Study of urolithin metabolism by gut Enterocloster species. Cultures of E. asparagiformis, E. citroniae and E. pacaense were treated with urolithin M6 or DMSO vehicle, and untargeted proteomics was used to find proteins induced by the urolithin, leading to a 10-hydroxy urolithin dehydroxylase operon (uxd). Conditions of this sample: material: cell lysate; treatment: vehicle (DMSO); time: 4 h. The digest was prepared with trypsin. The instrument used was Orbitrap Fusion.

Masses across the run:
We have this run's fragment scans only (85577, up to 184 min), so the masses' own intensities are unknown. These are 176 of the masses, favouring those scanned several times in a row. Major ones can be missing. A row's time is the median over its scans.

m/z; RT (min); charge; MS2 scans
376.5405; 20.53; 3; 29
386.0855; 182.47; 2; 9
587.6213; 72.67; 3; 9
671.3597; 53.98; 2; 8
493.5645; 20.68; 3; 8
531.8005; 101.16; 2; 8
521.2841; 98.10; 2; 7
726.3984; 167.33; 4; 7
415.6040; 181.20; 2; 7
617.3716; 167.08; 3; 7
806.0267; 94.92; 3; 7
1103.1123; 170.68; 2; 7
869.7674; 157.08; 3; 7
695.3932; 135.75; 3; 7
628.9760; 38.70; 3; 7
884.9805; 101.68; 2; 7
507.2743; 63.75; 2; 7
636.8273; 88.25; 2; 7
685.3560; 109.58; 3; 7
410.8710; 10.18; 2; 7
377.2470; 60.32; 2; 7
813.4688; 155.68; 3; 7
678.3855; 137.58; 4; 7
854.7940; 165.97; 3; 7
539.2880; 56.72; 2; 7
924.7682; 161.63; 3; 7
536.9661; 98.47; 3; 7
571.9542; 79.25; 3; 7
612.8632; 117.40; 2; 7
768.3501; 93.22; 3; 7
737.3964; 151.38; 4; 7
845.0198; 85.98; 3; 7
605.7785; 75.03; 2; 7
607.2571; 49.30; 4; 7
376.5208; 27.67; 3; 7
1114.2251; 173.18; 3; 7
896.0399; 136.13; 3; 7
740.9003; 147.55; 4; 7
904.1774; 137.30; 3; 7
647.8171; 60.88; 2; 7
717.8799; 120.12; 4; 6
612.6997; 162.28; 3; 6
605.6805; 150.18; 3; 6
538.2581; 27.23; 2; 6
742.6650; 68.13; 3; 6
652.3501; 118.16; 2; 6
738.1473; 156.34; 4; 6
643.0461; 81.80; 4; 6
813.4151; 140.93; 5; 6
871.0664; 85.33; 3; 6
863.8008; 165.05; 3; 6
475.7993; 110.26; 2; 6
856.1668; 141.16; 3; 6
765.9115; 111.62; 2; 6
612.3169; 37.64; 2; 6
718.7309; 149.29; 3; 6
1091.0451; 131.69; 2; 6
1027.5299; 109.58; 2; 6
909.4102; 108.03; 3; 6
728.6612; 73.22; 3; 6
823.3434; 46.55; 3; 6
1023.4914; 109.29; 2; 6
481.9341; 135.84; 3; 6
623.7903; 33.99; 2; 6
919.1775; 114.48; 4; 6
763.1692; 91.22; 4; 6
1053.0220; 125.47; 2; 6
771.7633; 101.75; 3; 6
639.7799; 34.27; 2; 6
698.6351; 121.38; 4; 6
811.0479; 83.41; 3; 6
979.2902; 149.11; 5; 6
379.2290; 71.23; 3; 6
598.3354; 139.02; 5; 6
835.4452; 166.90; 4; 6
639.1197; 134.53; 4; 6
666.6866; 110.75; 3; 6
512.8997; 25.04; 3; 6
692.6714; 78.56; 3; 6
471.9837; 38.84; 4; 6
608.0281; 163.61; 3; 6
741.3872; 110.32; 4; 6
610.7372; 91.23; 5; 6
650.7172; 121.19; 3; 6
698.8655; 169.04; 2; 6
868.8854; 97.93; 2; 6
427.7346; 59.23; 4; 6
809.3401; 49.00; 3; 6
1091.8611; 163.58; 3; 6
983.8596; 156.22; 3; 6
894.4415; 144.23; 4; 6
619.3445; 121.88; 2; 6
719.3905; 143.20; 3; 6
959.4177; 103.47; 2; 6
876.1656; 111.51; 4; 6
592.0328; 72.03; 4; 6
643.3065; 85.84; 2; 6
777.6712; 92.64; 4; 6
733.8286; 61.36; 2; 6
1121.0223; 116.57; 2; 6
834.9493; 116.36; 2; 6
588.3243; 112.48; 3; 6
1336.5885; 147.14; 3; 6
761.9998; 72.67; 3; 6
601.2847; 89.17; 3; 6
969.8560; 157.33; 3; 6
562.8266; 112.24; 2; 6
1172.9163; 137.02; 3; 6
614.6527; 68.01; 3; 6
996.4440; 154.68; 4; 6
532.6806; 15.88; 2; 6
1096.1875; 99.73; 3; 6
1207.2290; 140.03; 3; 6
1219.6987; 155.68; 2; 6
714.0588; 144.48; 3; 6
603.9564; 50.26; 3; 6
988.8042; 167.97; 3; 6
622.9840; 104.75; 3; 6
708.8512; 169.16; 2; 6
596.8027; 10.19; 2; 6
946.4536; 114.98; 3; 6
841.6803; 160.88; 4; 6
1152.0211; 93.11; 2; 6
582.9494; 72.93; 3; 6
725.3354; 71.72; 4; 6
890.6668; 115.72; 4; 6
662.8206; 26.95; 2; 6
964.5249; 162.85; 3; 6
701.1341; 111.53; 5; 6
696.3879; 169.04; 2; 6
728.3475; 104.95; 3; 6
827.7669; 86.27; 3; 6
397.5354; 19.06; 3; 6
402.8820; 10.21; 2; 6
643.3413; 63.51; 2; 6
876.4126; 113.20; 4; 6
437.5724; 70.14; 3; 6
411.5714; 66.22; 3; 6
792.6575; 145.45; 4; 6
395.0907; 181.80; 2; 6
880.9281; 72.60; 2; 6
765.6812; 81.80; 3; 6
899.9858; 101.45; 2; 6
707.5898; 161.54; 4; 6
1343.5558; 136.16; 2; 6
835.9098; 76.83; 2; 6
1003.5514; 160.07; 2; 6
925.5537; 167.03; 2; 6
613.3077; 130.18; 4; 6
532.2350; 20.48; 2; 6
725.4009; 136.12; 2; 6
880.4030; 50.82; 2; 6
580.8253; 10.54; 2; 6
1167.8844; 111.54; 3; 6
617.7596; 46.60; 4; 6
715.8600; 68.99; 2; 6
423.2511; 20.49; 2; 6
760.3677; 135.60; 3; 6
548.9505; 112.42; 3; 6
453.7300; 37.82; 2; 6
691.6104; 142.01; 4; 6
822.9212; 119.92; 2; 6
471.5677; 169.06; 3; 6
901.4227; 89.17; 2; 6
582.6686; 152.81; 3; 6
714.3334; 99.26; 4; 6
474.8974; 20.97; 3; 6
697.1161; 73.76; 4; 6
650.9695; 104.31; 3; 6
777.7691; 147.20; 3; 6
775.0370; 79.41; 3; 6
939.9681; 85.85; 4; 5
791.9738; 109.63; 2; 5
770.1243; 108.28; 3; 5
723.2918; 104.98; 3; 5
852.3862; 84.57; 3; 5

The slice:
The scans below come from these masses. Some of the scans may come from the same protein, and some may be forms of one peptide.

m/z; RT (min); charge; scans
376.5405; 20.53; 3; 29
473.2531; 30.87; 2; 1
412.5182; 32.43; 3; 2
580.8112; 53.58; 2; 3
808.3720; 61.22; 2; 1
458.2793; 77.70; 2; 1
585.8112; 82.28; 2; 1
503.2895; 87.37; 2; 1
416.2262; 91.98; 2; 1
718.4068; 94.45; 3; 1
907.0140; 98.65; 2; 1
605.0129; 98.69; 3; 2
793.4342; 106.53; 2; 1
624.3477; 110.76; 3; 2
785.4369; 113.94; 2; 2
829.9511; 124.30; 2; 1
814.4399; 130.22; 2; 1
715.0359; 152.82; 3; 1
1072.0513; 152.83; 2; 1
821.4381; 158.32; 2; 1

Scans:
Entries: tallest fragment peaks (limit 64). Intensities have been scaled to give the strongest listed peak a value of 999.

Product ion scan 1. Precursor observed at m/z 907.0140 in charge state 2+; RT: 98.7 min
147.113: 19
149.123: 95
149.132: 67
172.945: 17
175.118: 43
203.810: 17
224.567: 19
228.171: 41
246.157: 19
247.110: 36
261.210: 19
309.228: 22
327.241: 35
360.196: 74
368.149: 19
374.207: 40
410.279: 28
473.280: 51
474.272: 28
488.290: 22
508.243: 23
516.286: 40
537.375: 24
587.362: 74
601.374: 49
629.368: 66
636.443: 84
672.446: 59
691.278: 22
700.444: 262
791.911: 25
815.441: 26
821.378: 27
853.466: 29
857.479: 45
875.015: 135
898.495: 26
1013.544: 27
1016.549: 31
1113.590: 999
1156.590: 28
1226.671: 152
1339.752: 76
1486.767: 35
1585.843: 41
Peak identities:
1113.590	y10
700.444	b6
1226.671	y11
875.015	precursor-CH4SO++
636.443	b6-CH4SO
1339.752	y12
587.362	b5
360.196	int. VM[Oxidation]L
672.446	a6
473.280	int. VM[Oxidation]LI
857.479	y15++
175.118	y1
1585.843	y14
228.171	b2
374.207	int. M[Oxidation]LI
247.110	int. VM[Oxidation]
1486.767	y13
327.241	b3
1016.549	y9
474.272	b4
898.495	precursor-NH3++
309.228	b3-H2O
488.290	int. KVM[Oxidation]L
246.157	y2
Sequence: VKVM[Oxidation]LIPTNEELAIAR
Confidence in the match: 99%

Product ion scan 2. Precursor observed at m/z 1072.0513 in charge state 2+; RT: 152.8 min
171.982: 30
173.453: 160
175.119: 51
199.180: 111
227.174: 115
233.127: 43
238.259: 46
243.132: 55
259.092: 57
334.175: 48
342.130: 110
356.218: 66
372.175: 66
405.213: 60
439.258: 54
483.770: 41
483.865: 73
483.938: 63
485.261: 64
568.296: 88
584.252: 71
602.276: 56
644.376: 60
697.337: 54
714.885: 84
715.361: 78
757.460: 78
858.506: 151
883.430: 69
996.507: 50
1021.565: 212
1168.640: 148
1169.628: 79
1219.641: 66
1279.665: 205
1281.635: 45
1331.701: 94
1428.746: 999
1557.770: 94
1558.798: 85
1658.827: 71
Peak identities:
1428.746	y11
1021.565	y8
858.506	y7
1168.640	y9
227.174	b2
199.180	a2
1331.701	y10
1557.770	y12
568.296	b5-H2O
714.885	y11++
757.460	y6
715.361	b6
1658.827	y13
356.218	b3
372.175	int. LEE
485.261	b4
644.376	y5
259.092	int. EE
697.337	b6-H2O
175.119	y1
Sequence: LLEETEPYFYTLQDLIR
Confidence in the match: 99%
Probably mixed in: AYVAVIDMPSVIPFTTFDR [z=2] - b3 334.175, b4 405.213, y7 883.430, y11 1279.665

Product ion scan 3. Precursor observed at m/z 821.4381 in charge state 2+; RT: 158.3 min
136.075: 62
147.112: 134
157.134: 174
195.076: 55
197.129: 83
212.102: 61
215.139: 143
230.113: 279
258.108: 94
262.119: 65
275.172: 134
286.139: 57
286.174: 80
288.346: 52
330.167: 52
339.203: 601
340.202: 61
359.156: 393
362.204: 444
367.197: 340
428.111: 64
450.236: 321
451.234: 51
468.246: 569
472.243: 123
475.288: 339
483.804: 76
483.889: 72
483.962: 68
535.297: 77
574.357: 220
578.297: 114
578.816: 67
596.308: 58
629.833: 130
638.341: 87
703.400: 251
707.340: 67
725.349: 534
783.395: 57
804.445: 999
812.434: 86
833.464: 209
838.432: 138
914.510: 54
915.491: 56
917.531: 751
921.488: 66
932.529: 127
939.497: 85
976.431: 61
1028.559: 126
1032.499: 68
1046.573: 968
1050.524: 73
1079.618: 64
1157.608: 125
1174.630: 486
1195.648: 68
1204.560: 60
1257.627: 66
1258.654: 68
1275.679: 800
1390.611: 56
Peak identities:
804.445	y8
1046.573	y10
1275.679	y12
917.531	y9
339.203	a4
468.246	b5
725.349	b7
1174.630	y11
362.204	y4
359.156	int. TQE
367.197	b4
475.288	y5
450.236	b5-H2O
230.113	int. TQ
703.400	y7
574.357	y6
215.139	int. IT
838.432	b8
147.112	y1
275.172	y3
629.833	y12-NH3++
1028.559	y10-H2O
1157.608	y11-NH3
472.243	int. ITQE
578.297	b6-H2O
258.108	int. QE
638.341	y12++
812.434	precursor-H2O++
197.129	int. IT-H2O
286.174	int. AIT
1258.654	y12-NH3
578.816	y11-H2O++
707.340	b7-H2O
212.102	int. TQ-H2O
596.308	b6
330.167	int. TEV
Sequence: [Gln->pyro-Glu]-QAAITQEITEVISGAK
Confidence in the match: 99%

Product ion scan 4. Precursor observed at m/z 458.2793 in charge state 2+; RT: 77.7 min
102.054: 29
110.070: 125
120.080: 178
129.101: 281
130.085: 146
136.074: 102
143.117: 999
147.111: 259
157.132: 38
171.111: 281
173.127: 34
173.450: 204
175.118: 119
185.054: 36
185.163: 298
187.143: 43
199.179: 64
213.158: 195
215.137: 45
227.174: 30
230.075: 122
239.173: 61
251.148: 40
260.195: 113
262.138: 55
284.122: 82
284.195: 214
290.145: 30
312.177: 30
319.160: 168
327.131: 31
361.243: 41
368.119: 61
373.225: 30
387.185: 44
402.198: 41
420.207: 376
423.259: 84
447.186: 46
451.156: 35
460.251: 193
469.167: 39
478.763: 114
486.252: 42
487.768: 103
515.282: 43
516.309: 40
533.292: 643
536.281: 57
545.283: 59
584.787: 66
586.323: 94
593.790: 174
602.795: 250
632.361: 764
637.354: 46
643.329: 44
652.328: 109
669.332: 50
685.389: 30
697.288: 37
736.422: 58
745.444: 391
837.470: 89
Peak identities:
143.117	a2
632.361	y6
533.292	y5
745.444	y7
420.207	y4
185.163	int. IV-CO
129.101	y1-H2O
171.111	b2
147.111	y1
284.195	b3
213.158	int. IV
319.160	y3
130.085	y1-NH3
199.179	int. LI-CO
262.138	y2
215.137	int. IT
387.185	int. ITGD
515.282	y5-H2O
187.143	int. IT-CO
402.198	y4-H2O
373.225	y7++
227.174	int. LI
Sequence: GLIVITGDK
Confidence in the match: 99%
Probably mixed in: AVDDHTVEFTLK [z=3] - y2 260.195, y3 361.243, y5 637.354, y6 736.422, y7 837.470

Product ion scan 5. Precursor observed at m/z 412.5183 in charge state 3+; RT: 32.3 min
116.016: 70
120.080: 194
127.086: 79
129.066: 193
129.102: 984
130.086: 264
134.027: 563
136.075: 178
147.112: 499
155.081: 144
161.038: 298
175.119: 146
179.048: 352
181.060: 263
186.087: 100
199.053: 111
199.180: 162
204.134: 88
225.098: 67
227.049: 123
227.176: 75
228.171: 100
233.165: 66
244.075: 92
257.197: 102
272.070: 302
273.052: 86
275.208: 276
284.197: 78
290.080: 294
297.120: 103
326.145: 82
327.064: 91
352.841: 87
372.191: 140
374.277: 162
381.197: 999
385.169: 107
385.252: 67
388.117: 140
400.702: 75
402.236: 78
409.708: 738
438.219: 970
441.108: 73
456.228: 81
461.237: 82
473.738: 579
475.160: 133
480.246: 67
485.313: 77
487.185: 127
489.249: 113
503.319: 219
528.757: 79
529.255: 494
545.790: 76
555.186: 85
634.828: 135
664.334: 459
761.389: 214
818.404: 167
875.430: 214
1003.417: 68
Peak identities:
381.197	y6++
129.102	y1-H2O
438.219	y8++
409.708	y7++
473.738	y9++
134.027	a1
147.112	y1
529.255	y10-NH3++
664.334	y5
272.070	b2-H2O
290.080	b2
275.208	y2
130.086	y1-NH3
503.319	y4
761.389	y6
875.430	y8
129.066	int. AG
818.404	y7
374.277	y3
155.081	int. GP
388.117	int. PC[+58.0055]E
372.191	y6-H2O++
475.160	b5
487.185	int. PC[+58.0055]EV
257.197	y2-H2O
186.087	int. AGG
228.171	int. VK
273.052	b2-NH3
555.186	b6-NH3
528.757	y10-H2O++
127.086	int. GP-CO
485.313	y4-H2O
400.702	y7-H2O++
Sequence: C[+58.0055]QAGGPC[+58.0055]EVKK
Confidence in the match: 90%

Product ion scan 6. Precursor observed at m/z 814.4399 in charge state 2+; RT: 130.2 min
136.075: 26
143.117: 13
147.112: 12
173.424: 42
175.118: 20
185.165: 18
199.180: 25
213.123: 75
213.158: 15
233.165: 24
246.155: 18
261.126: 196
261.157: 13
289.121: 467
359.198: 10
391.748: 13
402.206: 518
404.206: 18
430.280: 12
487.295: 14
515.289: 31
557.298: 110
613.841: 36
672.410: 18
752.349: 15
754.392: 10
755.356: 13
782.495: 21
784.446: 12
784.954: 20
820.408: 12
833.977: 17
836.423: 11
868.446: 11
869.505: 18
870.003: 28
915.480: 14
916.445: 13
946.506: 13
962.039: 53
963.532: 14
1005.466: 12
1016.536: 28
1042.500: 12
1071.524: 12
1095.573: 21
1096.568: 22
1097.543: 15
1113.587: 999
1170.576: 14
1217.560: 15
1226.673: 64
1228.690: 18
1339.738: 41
Against scan 1, this peptide measures about 185.15 Da lighter. Recurring here: that scan's y1, y2, y9, y10, y11 and y12. Shifted by that mass: scan 1's b4 to 289.121 (b2 here), b5 to 402.206 (b3 here), b6 to 515.289 (b4 here).
Peak identities:
1113.587	y10
402.206	b3
289.121	b2
261.126	a2
557.298	y10++
1226.673	y11
1339.738	y12
613.841	y11++
515.289	b4
1016.536	y9
1096.568	y10-NH3
1095.573	y10-H2O
175.118	y1
246.155	y2
672.410	y6
487.295	a4
915.480	y8
430.280	y4
Sequence: [Acetyl]-VM[Oxidation]LIPTNEELAIAR
Confidence in the match: 85%

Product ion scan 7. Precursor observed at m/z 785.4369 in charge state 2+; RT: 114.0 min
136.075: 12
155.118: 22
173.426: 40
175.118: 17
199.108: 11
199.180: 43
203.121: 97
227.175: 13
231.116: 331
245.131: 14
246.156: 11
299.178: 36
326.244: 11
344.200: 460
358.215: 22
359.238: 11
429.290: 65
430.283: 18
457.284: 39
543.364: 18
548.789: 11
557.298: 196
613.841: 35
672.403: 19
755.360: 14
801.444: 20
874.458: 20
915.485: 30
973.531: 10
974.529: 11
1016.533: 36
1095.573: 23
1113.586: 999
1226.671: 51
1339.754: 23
Against scan 6, this peptide measures about 58.01 Da lighter. Shared peaks include scan 6's y6, y8, y9, y10, y10++, y11, y11++ and y12. Moved by the same mass: scan 6's b2 to 231.116, b3 to 344.200, b4 to 457.284.
Peak identities:
1113.586	y10
344.200	b3
231.116	b2
557.298	y10++
203.121	a2
429.290	a4
1226.671	y11
199.180	int. LI-CO
457.284	b4
1016.533	y9
613.841	y11++
915.485	y8
1339.754	y12
1095.573	y10-H2O
358.215	int. MLI
801.444	y7
672.403	y6
543.364	y5
175.118	y1
245.131	int. ML
227.175	int. LI
548.789	y10-NH3++
199.108	int. PT
246.156	y2
359.238	y3
Sequence: VMLIPTNEELAIAR
Confidence in the match: 99%

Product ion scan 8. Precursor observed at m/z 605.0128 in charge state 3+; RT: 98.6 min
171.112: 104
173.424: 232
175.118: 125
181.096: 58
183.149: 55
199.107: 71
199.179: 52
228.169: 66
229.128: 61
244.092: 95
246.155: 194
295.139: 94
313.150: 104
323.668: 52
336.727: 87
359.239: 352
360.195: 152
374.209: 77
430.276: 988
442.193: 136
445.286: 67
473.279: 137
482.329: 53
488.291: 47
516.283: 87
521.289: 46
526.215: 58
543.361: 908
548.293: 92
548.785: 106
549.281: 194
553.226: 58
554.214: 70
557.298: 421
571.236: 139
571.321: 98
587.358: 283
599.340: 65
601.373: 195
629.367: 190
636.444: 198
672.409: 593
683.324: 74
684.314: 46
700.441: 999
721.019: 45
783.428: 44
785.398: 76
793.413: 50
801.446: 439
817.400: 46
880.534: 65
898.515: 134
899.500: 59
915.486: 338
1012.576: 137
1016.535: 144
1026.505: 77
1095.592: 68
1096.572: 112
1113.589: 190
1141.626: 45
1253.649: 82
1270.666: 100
Same neutral mass as scan 1, at another charge and at about the same time. Shared peaks include that scan's b2, b5, b6, y1, y2, y9 and y10.
Peak identities:
700.441	b6
430.276	y4
543.361	y5
672.409	y6
801.446	y7
557.298	y10++
359.239	y3
915.486	y8
587.358	b5
636.444	b6-CH4SO
246.155	y2
1113.589	y10
360.195	int. VM[Oxidation]L
1016.535	y9
571.236	int. PTNEE
473.279	int. VM[Oxidation]LI
1012.576	b9
442.193	int. PTNE
175.118	y1
1096.572	y10-NH3
548.785	y10-NH3++
171.112	int. PT-CO
313.150	int. PTN
1270.666	b11
571.321	b10++
244.092	int. NE
295.139	int. PTN-H2O
548.293	y10-H2O++
1253.649	b11-NH3
374.209	int. M[Oxidation]LI
199.107	int. PT
228.169	b2
880.534	b8-H2O
599.340	precursor-NH3+++
229.128	y2-NH3
181.096	int. PT-H2O
488.291	int. KVM[Oxidation]L
684.314	int. PTNEEL
1141.626	b10
783.428	y7-H2O
Sequence: VKVM[Oxidation]LIPTNEELAIAR
Confidence in the match: 99%

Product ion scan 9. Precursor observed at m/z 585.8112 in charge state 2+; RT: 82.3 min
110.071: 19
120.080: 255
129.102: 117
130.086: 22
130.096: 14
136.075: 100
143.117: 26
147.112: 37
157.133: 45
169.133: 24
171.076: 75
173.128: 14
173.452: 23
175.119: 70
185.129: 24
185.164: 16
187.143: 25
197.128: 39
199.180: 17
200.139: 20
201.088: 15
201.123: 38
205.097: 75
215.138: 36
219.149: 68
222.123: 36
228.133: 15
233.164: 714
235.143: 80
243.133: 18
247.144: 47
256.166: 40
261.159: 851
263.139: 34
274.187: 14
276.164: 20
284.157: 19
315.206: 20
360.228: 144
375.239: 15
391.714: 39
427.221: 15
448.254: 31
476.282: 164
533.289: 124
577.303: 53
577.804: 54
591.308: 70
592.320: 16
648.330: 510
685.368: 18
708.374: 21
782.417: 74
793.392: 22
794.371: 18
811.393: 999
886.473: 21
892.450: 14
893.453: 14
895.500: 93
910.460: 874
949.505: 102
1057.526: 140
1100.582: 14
Peak identities:
811.393	y7
910.460	y8
261.159	b2
233.164	a2
648.330	y6
120.080	immonium F
476.282	y4
360.228	b3
1057.526	y9
136.075	immonium Y
235.143	int. VY-CO
175.119	y1
591.308	y5
219.149	int. FV-CO
577.804	precursor-NH3++ isotope
577.303	precursor-NH3++
247.144	int. FV
201.123	int. TV
263.139	int. VY
276.164	y2
794.371	y7-NH3
893.453	y8-H2O isotope
173.128	int. TV-CO
892.450	y8-H2O
Sequence: IFVYGDTVTR
Confidence in the match: 99%

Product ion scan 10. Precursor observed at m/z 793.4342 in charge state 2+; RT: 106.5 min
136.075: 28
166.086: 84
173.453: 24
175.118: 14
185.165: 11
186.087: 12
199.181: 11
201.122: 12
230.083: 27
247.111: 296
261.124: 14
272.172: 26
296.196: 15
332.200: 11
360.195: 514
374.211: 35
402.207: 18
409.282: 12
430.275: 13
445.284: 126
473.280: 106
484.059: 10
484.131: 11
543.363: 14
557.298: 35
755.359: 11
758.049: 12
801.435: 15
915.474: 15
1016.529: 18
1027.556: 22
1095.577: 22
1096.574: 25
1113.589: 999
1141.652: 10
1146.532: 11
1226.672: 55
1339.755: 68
Against scan 7, the neutral mass is about 15.99 Da heavier. Shared peaks include that scan's y1, y5, y9, y10, y10++, y11 and y12. Shifted by that mass: that scan's b2 to 247.111, b3 to 360.195, b4 to 473.280.
Peak identities:
1113.589	y10
360.195	b3
247.111	b2
445.284	a4
473.280	b4
1339.755	y12
1226.672	y11
374.211	int. M[Oxidation]LI
557.298	y10++
1096.574	y10-NH3
1095.577	y10-H2O
1016.529	y9
296.196	b3-CH4SO
543.363	y5
175.118	y1
261.124	int. M[Oxidation]L
430.275	y4
409.282	b4-CH4SO
332.200	a3
Sequence: VM[Oxidation]LIPTNEELAIAR
Confidence in the match: 99%

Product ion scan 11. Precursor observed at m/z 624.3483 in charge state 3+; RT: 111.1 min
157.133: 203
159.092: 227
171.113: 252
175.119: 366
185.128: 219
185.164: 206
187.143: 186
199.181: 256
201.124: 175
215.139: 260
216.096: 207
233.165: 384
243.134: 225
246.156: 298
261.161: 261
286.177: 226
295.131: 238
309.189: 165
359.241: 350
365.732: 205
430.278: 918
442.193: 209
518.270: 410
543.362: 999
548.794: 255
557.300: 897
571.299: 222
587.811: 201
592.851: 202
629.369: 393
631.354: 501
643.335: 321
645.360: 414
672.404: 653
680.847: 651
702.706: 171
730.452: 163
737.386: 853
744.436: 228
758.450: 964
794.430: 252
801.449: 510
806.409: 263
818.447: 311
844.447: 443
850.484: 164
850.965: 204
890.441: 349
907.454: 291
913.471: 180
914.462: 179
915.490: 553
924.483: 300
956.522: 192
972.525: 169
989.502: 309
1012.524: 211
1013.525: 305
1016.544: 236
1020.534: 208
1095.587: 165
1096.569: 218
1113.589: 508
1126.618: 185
Relative to scan 8, the neutral mass is about 58.01 Da heavier. Shared peaks include scan 8's y4, y5, y6, y7, y8, y9, y10 and y10++. Moved by the same mass: scan 8's b2 to 286.177, b5 to 645.360, b6 to 758.450.
Peak identities:
543.362	y5
758.450	b6
430.278	y4
557.300	y10++
672.404	y6
915.490	y8
801.449	y7
1113.589	y10
645.360	b5
175.119	y1
359.241	y3
246.156	y2
215.139	int. EL-CO
1016.544	y9
286.177	b2
243.134	int. EL
185.128	int. LA
1096.569	y10-NH3
442.193	int. PTNE
216.096	int. TN
157.133	int. LA-CO
1095.587	y10-H2O
730.452	a6
Sequence: VK[Carboxymethyl]VM[Oxidation]LIPTNEELAIAR
Confidence in the match: 75%

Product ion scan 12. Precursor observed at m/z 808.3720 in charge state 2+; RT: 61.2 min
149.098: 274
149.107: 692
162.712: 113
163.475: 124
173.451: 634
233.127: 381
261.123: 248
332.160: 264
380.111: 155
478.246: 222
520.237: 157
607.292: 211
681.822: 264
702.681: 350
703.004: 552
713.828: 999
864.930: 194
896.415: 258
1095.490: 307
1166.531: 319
Peak identities: none made
Sequence: unknown

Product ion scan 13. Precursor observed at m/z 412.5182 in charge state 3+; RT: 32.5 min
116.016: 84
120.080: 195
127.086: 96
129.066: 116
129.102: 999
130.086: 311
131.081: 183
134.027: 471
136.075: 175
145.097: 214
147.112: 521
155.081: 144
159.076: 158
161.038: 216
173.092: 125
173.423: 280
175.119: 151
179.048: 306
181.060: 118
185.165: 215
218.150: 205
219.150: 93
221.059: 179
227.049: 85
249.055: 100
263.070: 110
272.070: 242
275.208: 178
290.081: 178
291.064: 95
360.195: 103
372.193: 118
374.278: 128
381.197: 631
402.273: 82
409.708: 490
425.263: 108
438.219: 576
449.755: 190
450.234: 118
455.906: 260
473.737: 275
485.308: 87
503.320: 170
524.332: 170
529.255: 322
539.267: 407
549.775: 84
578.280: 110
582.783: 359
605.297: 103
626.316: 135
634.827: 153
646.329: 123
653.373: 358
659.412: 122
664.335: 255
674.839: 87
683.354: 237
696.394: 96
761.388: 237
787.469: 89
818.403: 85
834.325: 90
The same precursor as scan 5 and at about the same time. Shared peaks include scan 5's y4, y5, y6, y6++, y7, y7++, y8++ and y9++.
Peak identities:
129.102	y1-H2O
381.197	y6++
438.219	y8++
147.112	y1
409.708	y7++
134.027	a1
529.255	y10-NH3++
130.086	y1-NH3
473.737	y9++
664.335	y5
272.070	b2-H2O
761.388	y6
275.208	y2
290.081	b2
503.320	y4
374.278	y3
646.329	y5-H2O
372.193	y6-H2O++
485.308	y4-H2O
818.403	y7
Sequence: C[+58.0055]QAGGPC[+58.0055]EVKK
Confidence in the match: 90%

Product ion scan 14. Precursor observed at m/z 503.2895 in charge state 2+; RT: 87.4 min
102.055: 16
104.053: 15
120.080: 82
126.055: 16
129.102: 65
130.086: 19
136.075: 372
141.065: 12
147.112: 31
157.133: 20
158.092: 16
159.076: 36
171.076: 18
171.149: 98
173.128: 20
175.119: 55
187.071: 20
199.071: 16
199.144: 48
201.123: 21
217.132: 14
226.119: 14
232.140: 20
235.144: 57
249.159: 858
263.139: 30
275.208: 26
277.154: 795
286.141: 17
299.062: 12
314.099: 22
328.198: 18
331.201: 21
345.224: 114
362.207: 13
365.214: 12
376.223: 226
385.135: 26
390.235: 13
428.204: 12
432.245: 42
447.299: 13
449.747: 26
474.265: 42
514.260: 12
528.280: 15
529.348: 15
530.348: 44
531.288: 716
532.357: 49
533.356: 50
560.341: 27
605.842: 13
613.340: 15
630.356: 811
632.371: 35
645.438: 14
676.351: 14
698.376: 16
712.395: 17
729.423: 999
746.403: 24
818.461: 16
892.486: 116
Peak identities:
729.423	y7
249.159	a2
630.356	y6
277.154	b2
531.288	y5
136.075	immonium Y
376.223	b3
892.486	y8
345.224	y3
171.149	int. VV-CO
235.144	int. YV-CO
175.119	y1
199.144	int. VV
474.265	y4
159.076	int. GE-CO
263.139	int. YV
187.071	int. GE
232.140	y2
328.198	y3-NH3
712.395	y7-NH3
286.141	int. VGE
102.055	immonium E
158.092	y1-NH3
362.207	int. YVV
365.214	y7++
514.260	y5-NH3
Sequence: LYVVGELGR
Confidence in the match: 99%

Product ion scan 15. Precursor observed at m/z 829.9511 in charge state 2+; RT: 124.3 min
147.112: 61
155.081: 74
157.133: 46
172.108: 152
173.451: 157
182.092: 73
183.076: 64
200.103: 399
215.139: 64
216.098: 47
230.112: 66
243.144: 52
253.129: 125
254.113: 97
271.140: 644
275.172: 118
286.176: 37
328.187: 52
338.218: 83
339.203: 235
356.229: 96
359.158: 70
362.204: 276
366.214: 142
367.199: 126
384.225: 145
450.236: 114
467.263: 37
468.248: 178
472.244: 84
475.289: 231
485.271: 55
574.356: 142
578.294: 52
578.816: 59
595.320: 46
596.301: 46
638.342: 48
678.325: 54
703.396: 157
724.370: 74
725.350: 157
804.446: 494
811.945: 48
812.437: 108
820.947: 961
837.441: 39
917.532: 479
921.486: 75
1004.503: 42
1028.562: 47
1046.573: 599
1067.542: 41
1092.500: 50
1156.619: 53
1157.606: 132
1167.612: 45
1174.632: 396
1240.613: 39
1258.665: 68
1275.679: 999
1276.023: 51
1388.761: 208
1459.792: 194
Against scan 3, this peptide measures about 17.03 Da heavier. Recurring here: scan 3's y6, y7, y8, y9, y10, y11, y12 and y12++. Shifted by that mass: scan 3's b4 to 384.225, b5 to 485.271.
Peak identities:
1275.679	y12
820.947	precursor-H2O++
271.140	b3
1046.573	y10
804.446	y8
917.532	y9
200.103	b2
1174.632	y11
362.204	y4
475.289	y5
1388.761	y13
1459.792	y14
468.248	b5-NH3
725.350	b7-NH3
703.396	y7
172.108	a2
384.225	b4
366.214	b4-H2O
574.356	y6
1157.606	y11-NH3
367.199	b4-NH3
253.129	b3-H2O
275.172	y3
254.113	b3-NH3
356.229	a4
472.244	int. ITQE
182.092	b2-H2O
359.158	int. TQE
230.112	int. TQ
183.076	b2-NH3
215.139	int. IT
147.112	y1
578.816	y11-H2O++
485.271	b5
1156.619	y11-H2O
243.144	a3
638.342	y12++
1028.562	y10-H2O
216.098	int. SGA
596.301	b6-NH3
595.320	b6-H2O
1067.542	b10-H2O
837.441	b8-H2O
467.263	b5-H2O
286.176	int. AIT
Sequence: QAAITQEITEVISGAK
Confidence in the match: 99%

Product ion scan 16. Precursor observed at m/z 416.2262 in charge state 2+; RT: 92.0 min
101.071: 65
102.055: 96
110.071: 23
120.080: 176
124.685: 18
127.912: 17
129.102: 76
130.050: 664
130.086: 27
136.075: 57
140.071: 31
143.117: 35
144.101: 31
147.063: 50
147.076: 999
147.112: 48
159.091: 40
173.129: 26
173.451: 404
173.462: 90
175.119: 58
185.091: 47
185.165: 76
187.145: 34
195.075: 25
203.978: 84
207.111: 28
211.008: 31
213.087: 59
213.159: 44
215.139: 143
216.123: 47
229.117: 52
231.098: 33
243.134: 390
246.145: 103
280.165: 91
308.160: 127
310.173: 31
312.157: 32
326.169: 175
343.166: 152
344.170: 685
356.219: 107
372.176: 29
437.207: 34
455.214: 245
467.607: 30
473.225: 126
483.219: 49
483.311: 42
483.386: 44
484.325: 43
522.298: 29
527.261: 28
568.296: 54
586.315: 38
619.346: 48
Peak identities:
147.076	y1
130.050	y1-NH3
243.134	int. LE
455.214	b4-H2O
326.169	b3-H2O
215.139	int. TL
473.225	b4
356.219	int. LEL
246.145	y2
102.055	a1
185.165	int. LV-CO
101.071	immonium Q
213.087	b2-H2O
568.296	b5-H2O
229.117	y2-NH3
213.159	int. LV
586.315	b5
187.145	int. TL-CO
231.098	b2
Sequence: ETLELVQ
Confidence in the match: 45%

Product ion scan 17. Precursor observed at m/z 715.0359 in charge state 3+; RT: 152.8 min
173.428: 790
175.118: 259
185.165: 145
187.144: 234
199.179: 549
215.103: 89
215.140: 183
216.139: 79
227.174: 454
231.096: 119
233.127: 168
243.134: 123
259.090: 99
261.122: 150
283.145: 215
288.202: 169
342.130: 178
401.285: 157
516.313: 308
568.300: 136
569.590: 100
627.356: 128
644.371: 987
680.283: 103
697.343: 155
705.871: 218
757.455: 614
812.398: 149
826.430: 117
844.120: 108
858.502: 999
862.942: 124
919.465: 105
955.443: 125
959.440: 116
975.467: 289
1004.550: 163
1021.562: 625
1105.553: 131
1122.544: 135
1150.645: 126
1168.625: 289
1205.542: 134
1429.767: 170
Same neutral mass as scan 2, in a different charge state and at about the same time. Shared peaks include scan 2's b2, y1, y5, y6, y7, y8 and y9.
Peak identities:
858.502	y7
644.371	y5
1021.562	y8
757.455	y6
199.179	a2
227.174	b2
516.313	y4
1168.625	y9
975.467	b8
175.118	y1
187.144	int. TL-CO
705.871	y11-H2O++
215.140	int. TL
288.202	y2
233.127	int. PY-CO
401.285	y3
697.343	b6-H2O
261.122	int. PY
812.398	b7
568.300	b5-H2O
1122.544	b9
243.134	int. LE
231.096	int. ET
259.090	int. EE
Sequence: LLEETEPYFYTLQDLIR
Confidence in the match: 99%

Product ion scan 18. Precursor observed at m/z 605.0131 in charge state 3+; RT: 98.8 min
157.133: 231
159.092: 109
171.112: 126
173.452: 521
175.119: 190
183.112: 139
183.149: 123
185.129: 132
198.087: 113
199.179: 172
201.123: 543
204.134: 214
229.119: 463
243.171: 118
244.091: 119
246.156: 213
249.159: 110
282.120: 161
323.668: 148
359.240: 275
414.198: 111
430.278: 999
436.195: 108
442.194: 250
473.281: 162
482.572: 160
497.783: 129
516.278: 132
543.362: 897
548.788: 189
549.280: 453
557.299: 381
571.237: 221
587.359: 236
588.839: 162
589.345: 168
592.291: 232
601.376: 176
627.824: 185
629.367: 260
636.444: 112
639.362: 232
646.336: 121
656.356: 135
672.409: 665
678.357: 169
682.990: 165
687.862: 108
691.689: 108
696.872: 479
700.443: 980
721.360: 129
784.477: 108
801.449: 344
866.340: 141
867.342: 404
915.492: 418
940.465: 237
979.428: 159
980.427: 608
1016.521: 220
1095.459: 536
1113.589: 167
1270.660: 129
The same precursor as scan 8 and at about the same time. The peaks in common include that scan's y3, y4, y5, y6, y7, y8, y10 and y10++.
Peak identities:
430.278	y4
700.443	b6
543.362	y5
672.409	y6
915.492	y8
557.299	y10++
801.449	y7
359.240	y3
442.194	int. PTNE
587.359	b5
571.237	int. PTNEE
246.156	y2
175.119	y1
548.788	y10-NH3++
1113.589	y10
473.281	int. VM[Oxidation]LI
636.444	b6-CH4SO
Sequence: VKVM[Oxidation]LIPTNEELAIAR
Confidence in the match: 99%

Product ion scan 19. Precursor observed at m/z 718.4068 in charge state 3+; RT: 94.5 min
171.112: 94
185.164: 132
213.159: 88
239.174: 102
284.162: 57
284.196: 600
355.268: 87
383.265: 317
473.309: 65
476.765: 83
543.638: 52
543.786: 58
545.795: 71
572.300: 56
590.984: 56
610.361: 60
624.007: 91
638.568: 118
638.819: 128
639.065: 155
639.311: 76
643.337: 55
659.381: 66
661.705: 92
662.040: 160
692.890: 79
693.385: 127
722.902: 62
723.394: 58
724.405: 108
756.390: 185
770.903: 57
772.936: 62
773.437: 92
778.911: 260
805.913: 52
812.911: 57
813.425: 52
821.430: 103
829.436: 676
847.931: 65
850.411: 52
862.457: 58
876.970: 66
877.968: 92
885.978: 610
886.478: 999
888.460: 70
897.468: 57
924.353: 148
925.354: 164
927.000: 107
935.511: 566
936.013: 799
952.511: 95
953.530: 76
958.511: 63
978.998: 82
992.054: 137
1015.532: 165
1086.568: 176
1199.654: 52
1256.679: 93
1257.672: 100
Compared with scan 4, the neutral mass is about 1237.65 Da heavier. Shared peaks include scan 4's b2 and b3. Shifted by that mass, divided by the ion's charge: scan 4's y7++ to 992.054 (y19++ here).
Peak identities:
886.478	y17++ isotope
936.013	y18++ isotope
829.436	y16++
885.978	y17++
284.196	b3
935.511	y18++
383.265	b4
778.911	y15++
1086.568	y10
1015.532	y9
662.040	y19+++ isotope
992.054	y19++
185.164	int. IV-CO
693.385	y13++ isotope
724.405	y6
927.000	y18-NH3++
1257.672	y12 isotope
171.112	b2
1256.679	y12
661.705	y19+++
624.007	y18+++
213.159	int. IV
355.268	a4
692.890	y13++
876.970	y17-H2O++
473.309	y4
958.511	y8
610.361	y5
543.786	y10++
1199.654	y11
Sequence: GLIVITGDKGLAGAYNHNVLK
Confidence in the match: 99%

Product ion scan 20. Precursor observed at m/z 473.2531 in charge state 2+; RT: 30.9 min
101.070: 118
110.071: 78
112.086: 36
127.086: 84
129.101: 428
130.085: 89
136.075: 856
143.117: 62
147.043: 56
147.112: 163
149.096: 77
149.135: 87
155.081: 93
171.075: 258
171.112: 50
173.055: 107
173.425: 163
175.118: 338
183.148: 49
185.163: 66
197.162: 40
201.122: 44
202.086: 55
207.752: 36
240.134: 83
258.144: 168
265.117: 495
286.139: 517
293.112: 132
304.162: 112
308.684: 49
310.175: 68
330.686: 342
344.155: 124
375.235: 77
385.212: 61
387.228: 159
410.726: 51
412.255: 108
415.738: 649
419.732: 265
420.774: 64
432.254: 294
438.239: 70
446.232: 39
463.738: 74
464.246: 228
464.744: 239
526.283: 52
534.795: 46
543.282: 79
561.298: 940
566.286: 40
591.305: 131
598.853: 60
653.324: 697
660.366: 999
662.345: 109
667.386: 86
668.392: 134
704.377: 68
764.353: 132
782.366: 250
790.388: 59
Peak identities:
660.366	y5
561.298	y4
415.738	y7++
286.139	b3
330.686	y5++
175.118	y1
432.254	y3
464.744	precursor-NH3++
464.246	precursor-H2O++
258.144	a3
387.228	y6++
304.162	y2
173.055	b2
543.282	y4-H2O
143.117	int. GL-CO
171.112	int. GL
112.086	immonium R-NH3
Sequence: DGLVEKER
Confidence in the match: 99%

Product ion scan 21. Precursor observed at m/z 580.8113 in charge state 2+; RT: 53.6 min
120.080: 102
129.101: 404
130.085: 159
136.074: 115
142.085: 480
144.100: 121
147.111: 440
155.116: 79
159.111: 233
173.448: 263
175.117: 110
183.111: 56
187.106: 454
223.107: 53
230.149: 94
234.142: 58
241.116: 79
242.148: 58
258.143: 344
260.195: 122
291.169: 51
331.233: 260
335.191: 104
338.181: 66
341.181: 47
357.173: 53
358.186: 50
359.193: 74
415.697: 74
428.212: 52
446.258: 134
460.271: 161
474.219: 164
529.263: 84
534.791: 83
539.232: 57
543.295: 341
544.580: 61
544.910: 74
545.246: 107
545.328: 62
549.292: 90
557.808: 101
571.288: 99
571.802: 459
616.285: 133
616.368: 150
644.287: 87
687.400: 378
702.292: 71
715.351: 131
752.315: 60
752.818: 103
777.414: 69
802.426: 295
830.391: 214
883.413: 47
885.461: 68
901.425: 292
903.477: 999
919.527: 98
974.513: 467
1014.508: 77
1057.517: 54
Peak identities:
571.802	precursor-H2O++
147.111	y1
129.101	y1-H2O
258.143	b5++
901.425	b9
331.233	y3
830.391	b8
130.085	y1-NH3
446.258	y4
715.351	b7
260.195	y2
1014.508	b10
415.697	b8++
359.193	y7++
183.111	b2-H2O
358.186	b7++
883.413	b9-H2O
Sequence: ISDKAEADALK
Confidence in the match: 75%

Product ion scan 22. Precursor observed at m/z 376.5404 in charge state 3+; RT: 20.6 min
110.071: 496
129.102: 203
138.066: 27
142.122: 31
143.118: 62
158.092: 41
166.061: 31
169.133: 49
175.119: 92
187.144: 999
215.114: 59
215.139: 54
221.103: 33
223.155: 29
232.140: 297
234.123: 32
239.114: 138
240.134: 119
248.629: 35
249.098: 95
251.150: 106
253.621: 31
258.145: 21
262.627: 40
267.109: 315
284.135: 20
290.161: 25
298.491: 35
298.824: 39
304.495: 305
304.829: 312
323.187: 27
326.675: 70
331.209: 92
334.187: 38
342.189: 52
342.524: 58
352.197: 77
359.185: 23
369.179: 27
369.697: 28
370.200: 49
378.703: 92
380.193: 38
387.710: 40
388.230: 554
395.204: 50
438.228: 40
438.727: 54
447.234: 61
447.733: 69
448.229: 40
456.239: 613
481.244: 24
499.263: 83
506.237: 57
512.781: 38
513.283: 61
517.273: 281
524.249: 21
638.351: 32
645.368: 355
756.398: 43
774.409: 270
Peak identities: none made
Sequence: not identified

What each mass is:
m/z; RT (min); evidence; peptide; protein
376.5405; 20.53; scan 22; not assigned; -
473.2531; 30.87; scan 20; DGLVEKER; YhcH/YjgK/YiaL family protein (A0A3E2VK30)
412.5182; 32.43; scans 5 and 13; C[+58.0055]QAGGPC[+58.0055]EVKK; YhcH/YjgK/YiaL family protein (A0A3E2VK30)
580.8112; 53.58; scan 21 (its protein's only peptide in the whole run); ISDKAEADALK (uncertain); DNA topoisomerase (A0ABV2G6C6), if the peptide is right (rests on one peptide)
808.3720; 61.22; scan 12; not assigned; -
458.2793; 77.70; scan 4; GLIVITGDK; atpG
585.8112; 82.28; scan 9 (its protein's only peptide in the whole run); IFVYGDTVTR; Cytidylate kinase (A0A3E2VM10) (rests on one peptide)
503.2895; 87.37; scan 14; LYVVGELGR; atpG
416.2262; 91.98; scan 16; ETLELVQ (only a guess); ackA, if the peptide is right
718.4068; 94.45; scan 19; GLIVITGDKGLAGAYNHNVLK; atpG
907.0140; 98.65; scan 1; VKVM[Oxidation]LIPTNEELAIAR; ackA
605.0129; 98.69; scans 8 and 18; VKVM[Oxidation]LIPTNEELAIAR; ackA
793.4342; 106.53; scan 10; VM[Oxidation]LIPTNEELAIAR; ackA
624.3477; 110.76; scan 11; VK[Carboxymethyl]VM[Oxidation]LIPTNEELAIAR (uncertain); ackA, if the peptide is right
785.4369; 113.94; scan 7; VMLIPTNEELAIAR; ackA
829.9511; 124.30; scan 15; QAAITQEITEVISGAK; atpG
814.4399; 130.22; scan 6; [Acetyl]-VM[Oxidation]LIPTNEELAIAR; ackA
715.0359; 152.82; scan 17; LLEETEPYFYTLQDLIR; atpG
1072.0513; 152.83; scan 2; LLEETEPYFYTLQDLIR; atpG
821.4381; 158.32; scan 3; [Gln->pyro-Glu]-QAAITQEITEVISGAK; atpG

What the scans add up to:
- Scans 1, 6, 7, 8, 10 and 18: 2 peptides of Acetate kinase (ackA, A0ABV1D7H4, Enterocloster hominis). These scans cover residues 376-391 of its 398 residues. Scans 11 and 16 may belong here too.
- Scans 2, 3, 4, 14, 15, 17 and 19: 5 peptides of ATP synthase gamma chain (atpG, A0AA41FG63, Enterocloster citroniae). These scans cover residues 38-54, 82-102, 116-124 and 275-290 of its 298 residues.
- Scans 5, 13 and 20: 2 peptides of YhcH/YjgK/YiaL family protein (ABID13_002764, A0A3E2VK30, Enterocloster citroniae). These scans cover residues 88-95 and 133-143 of its 150 residues.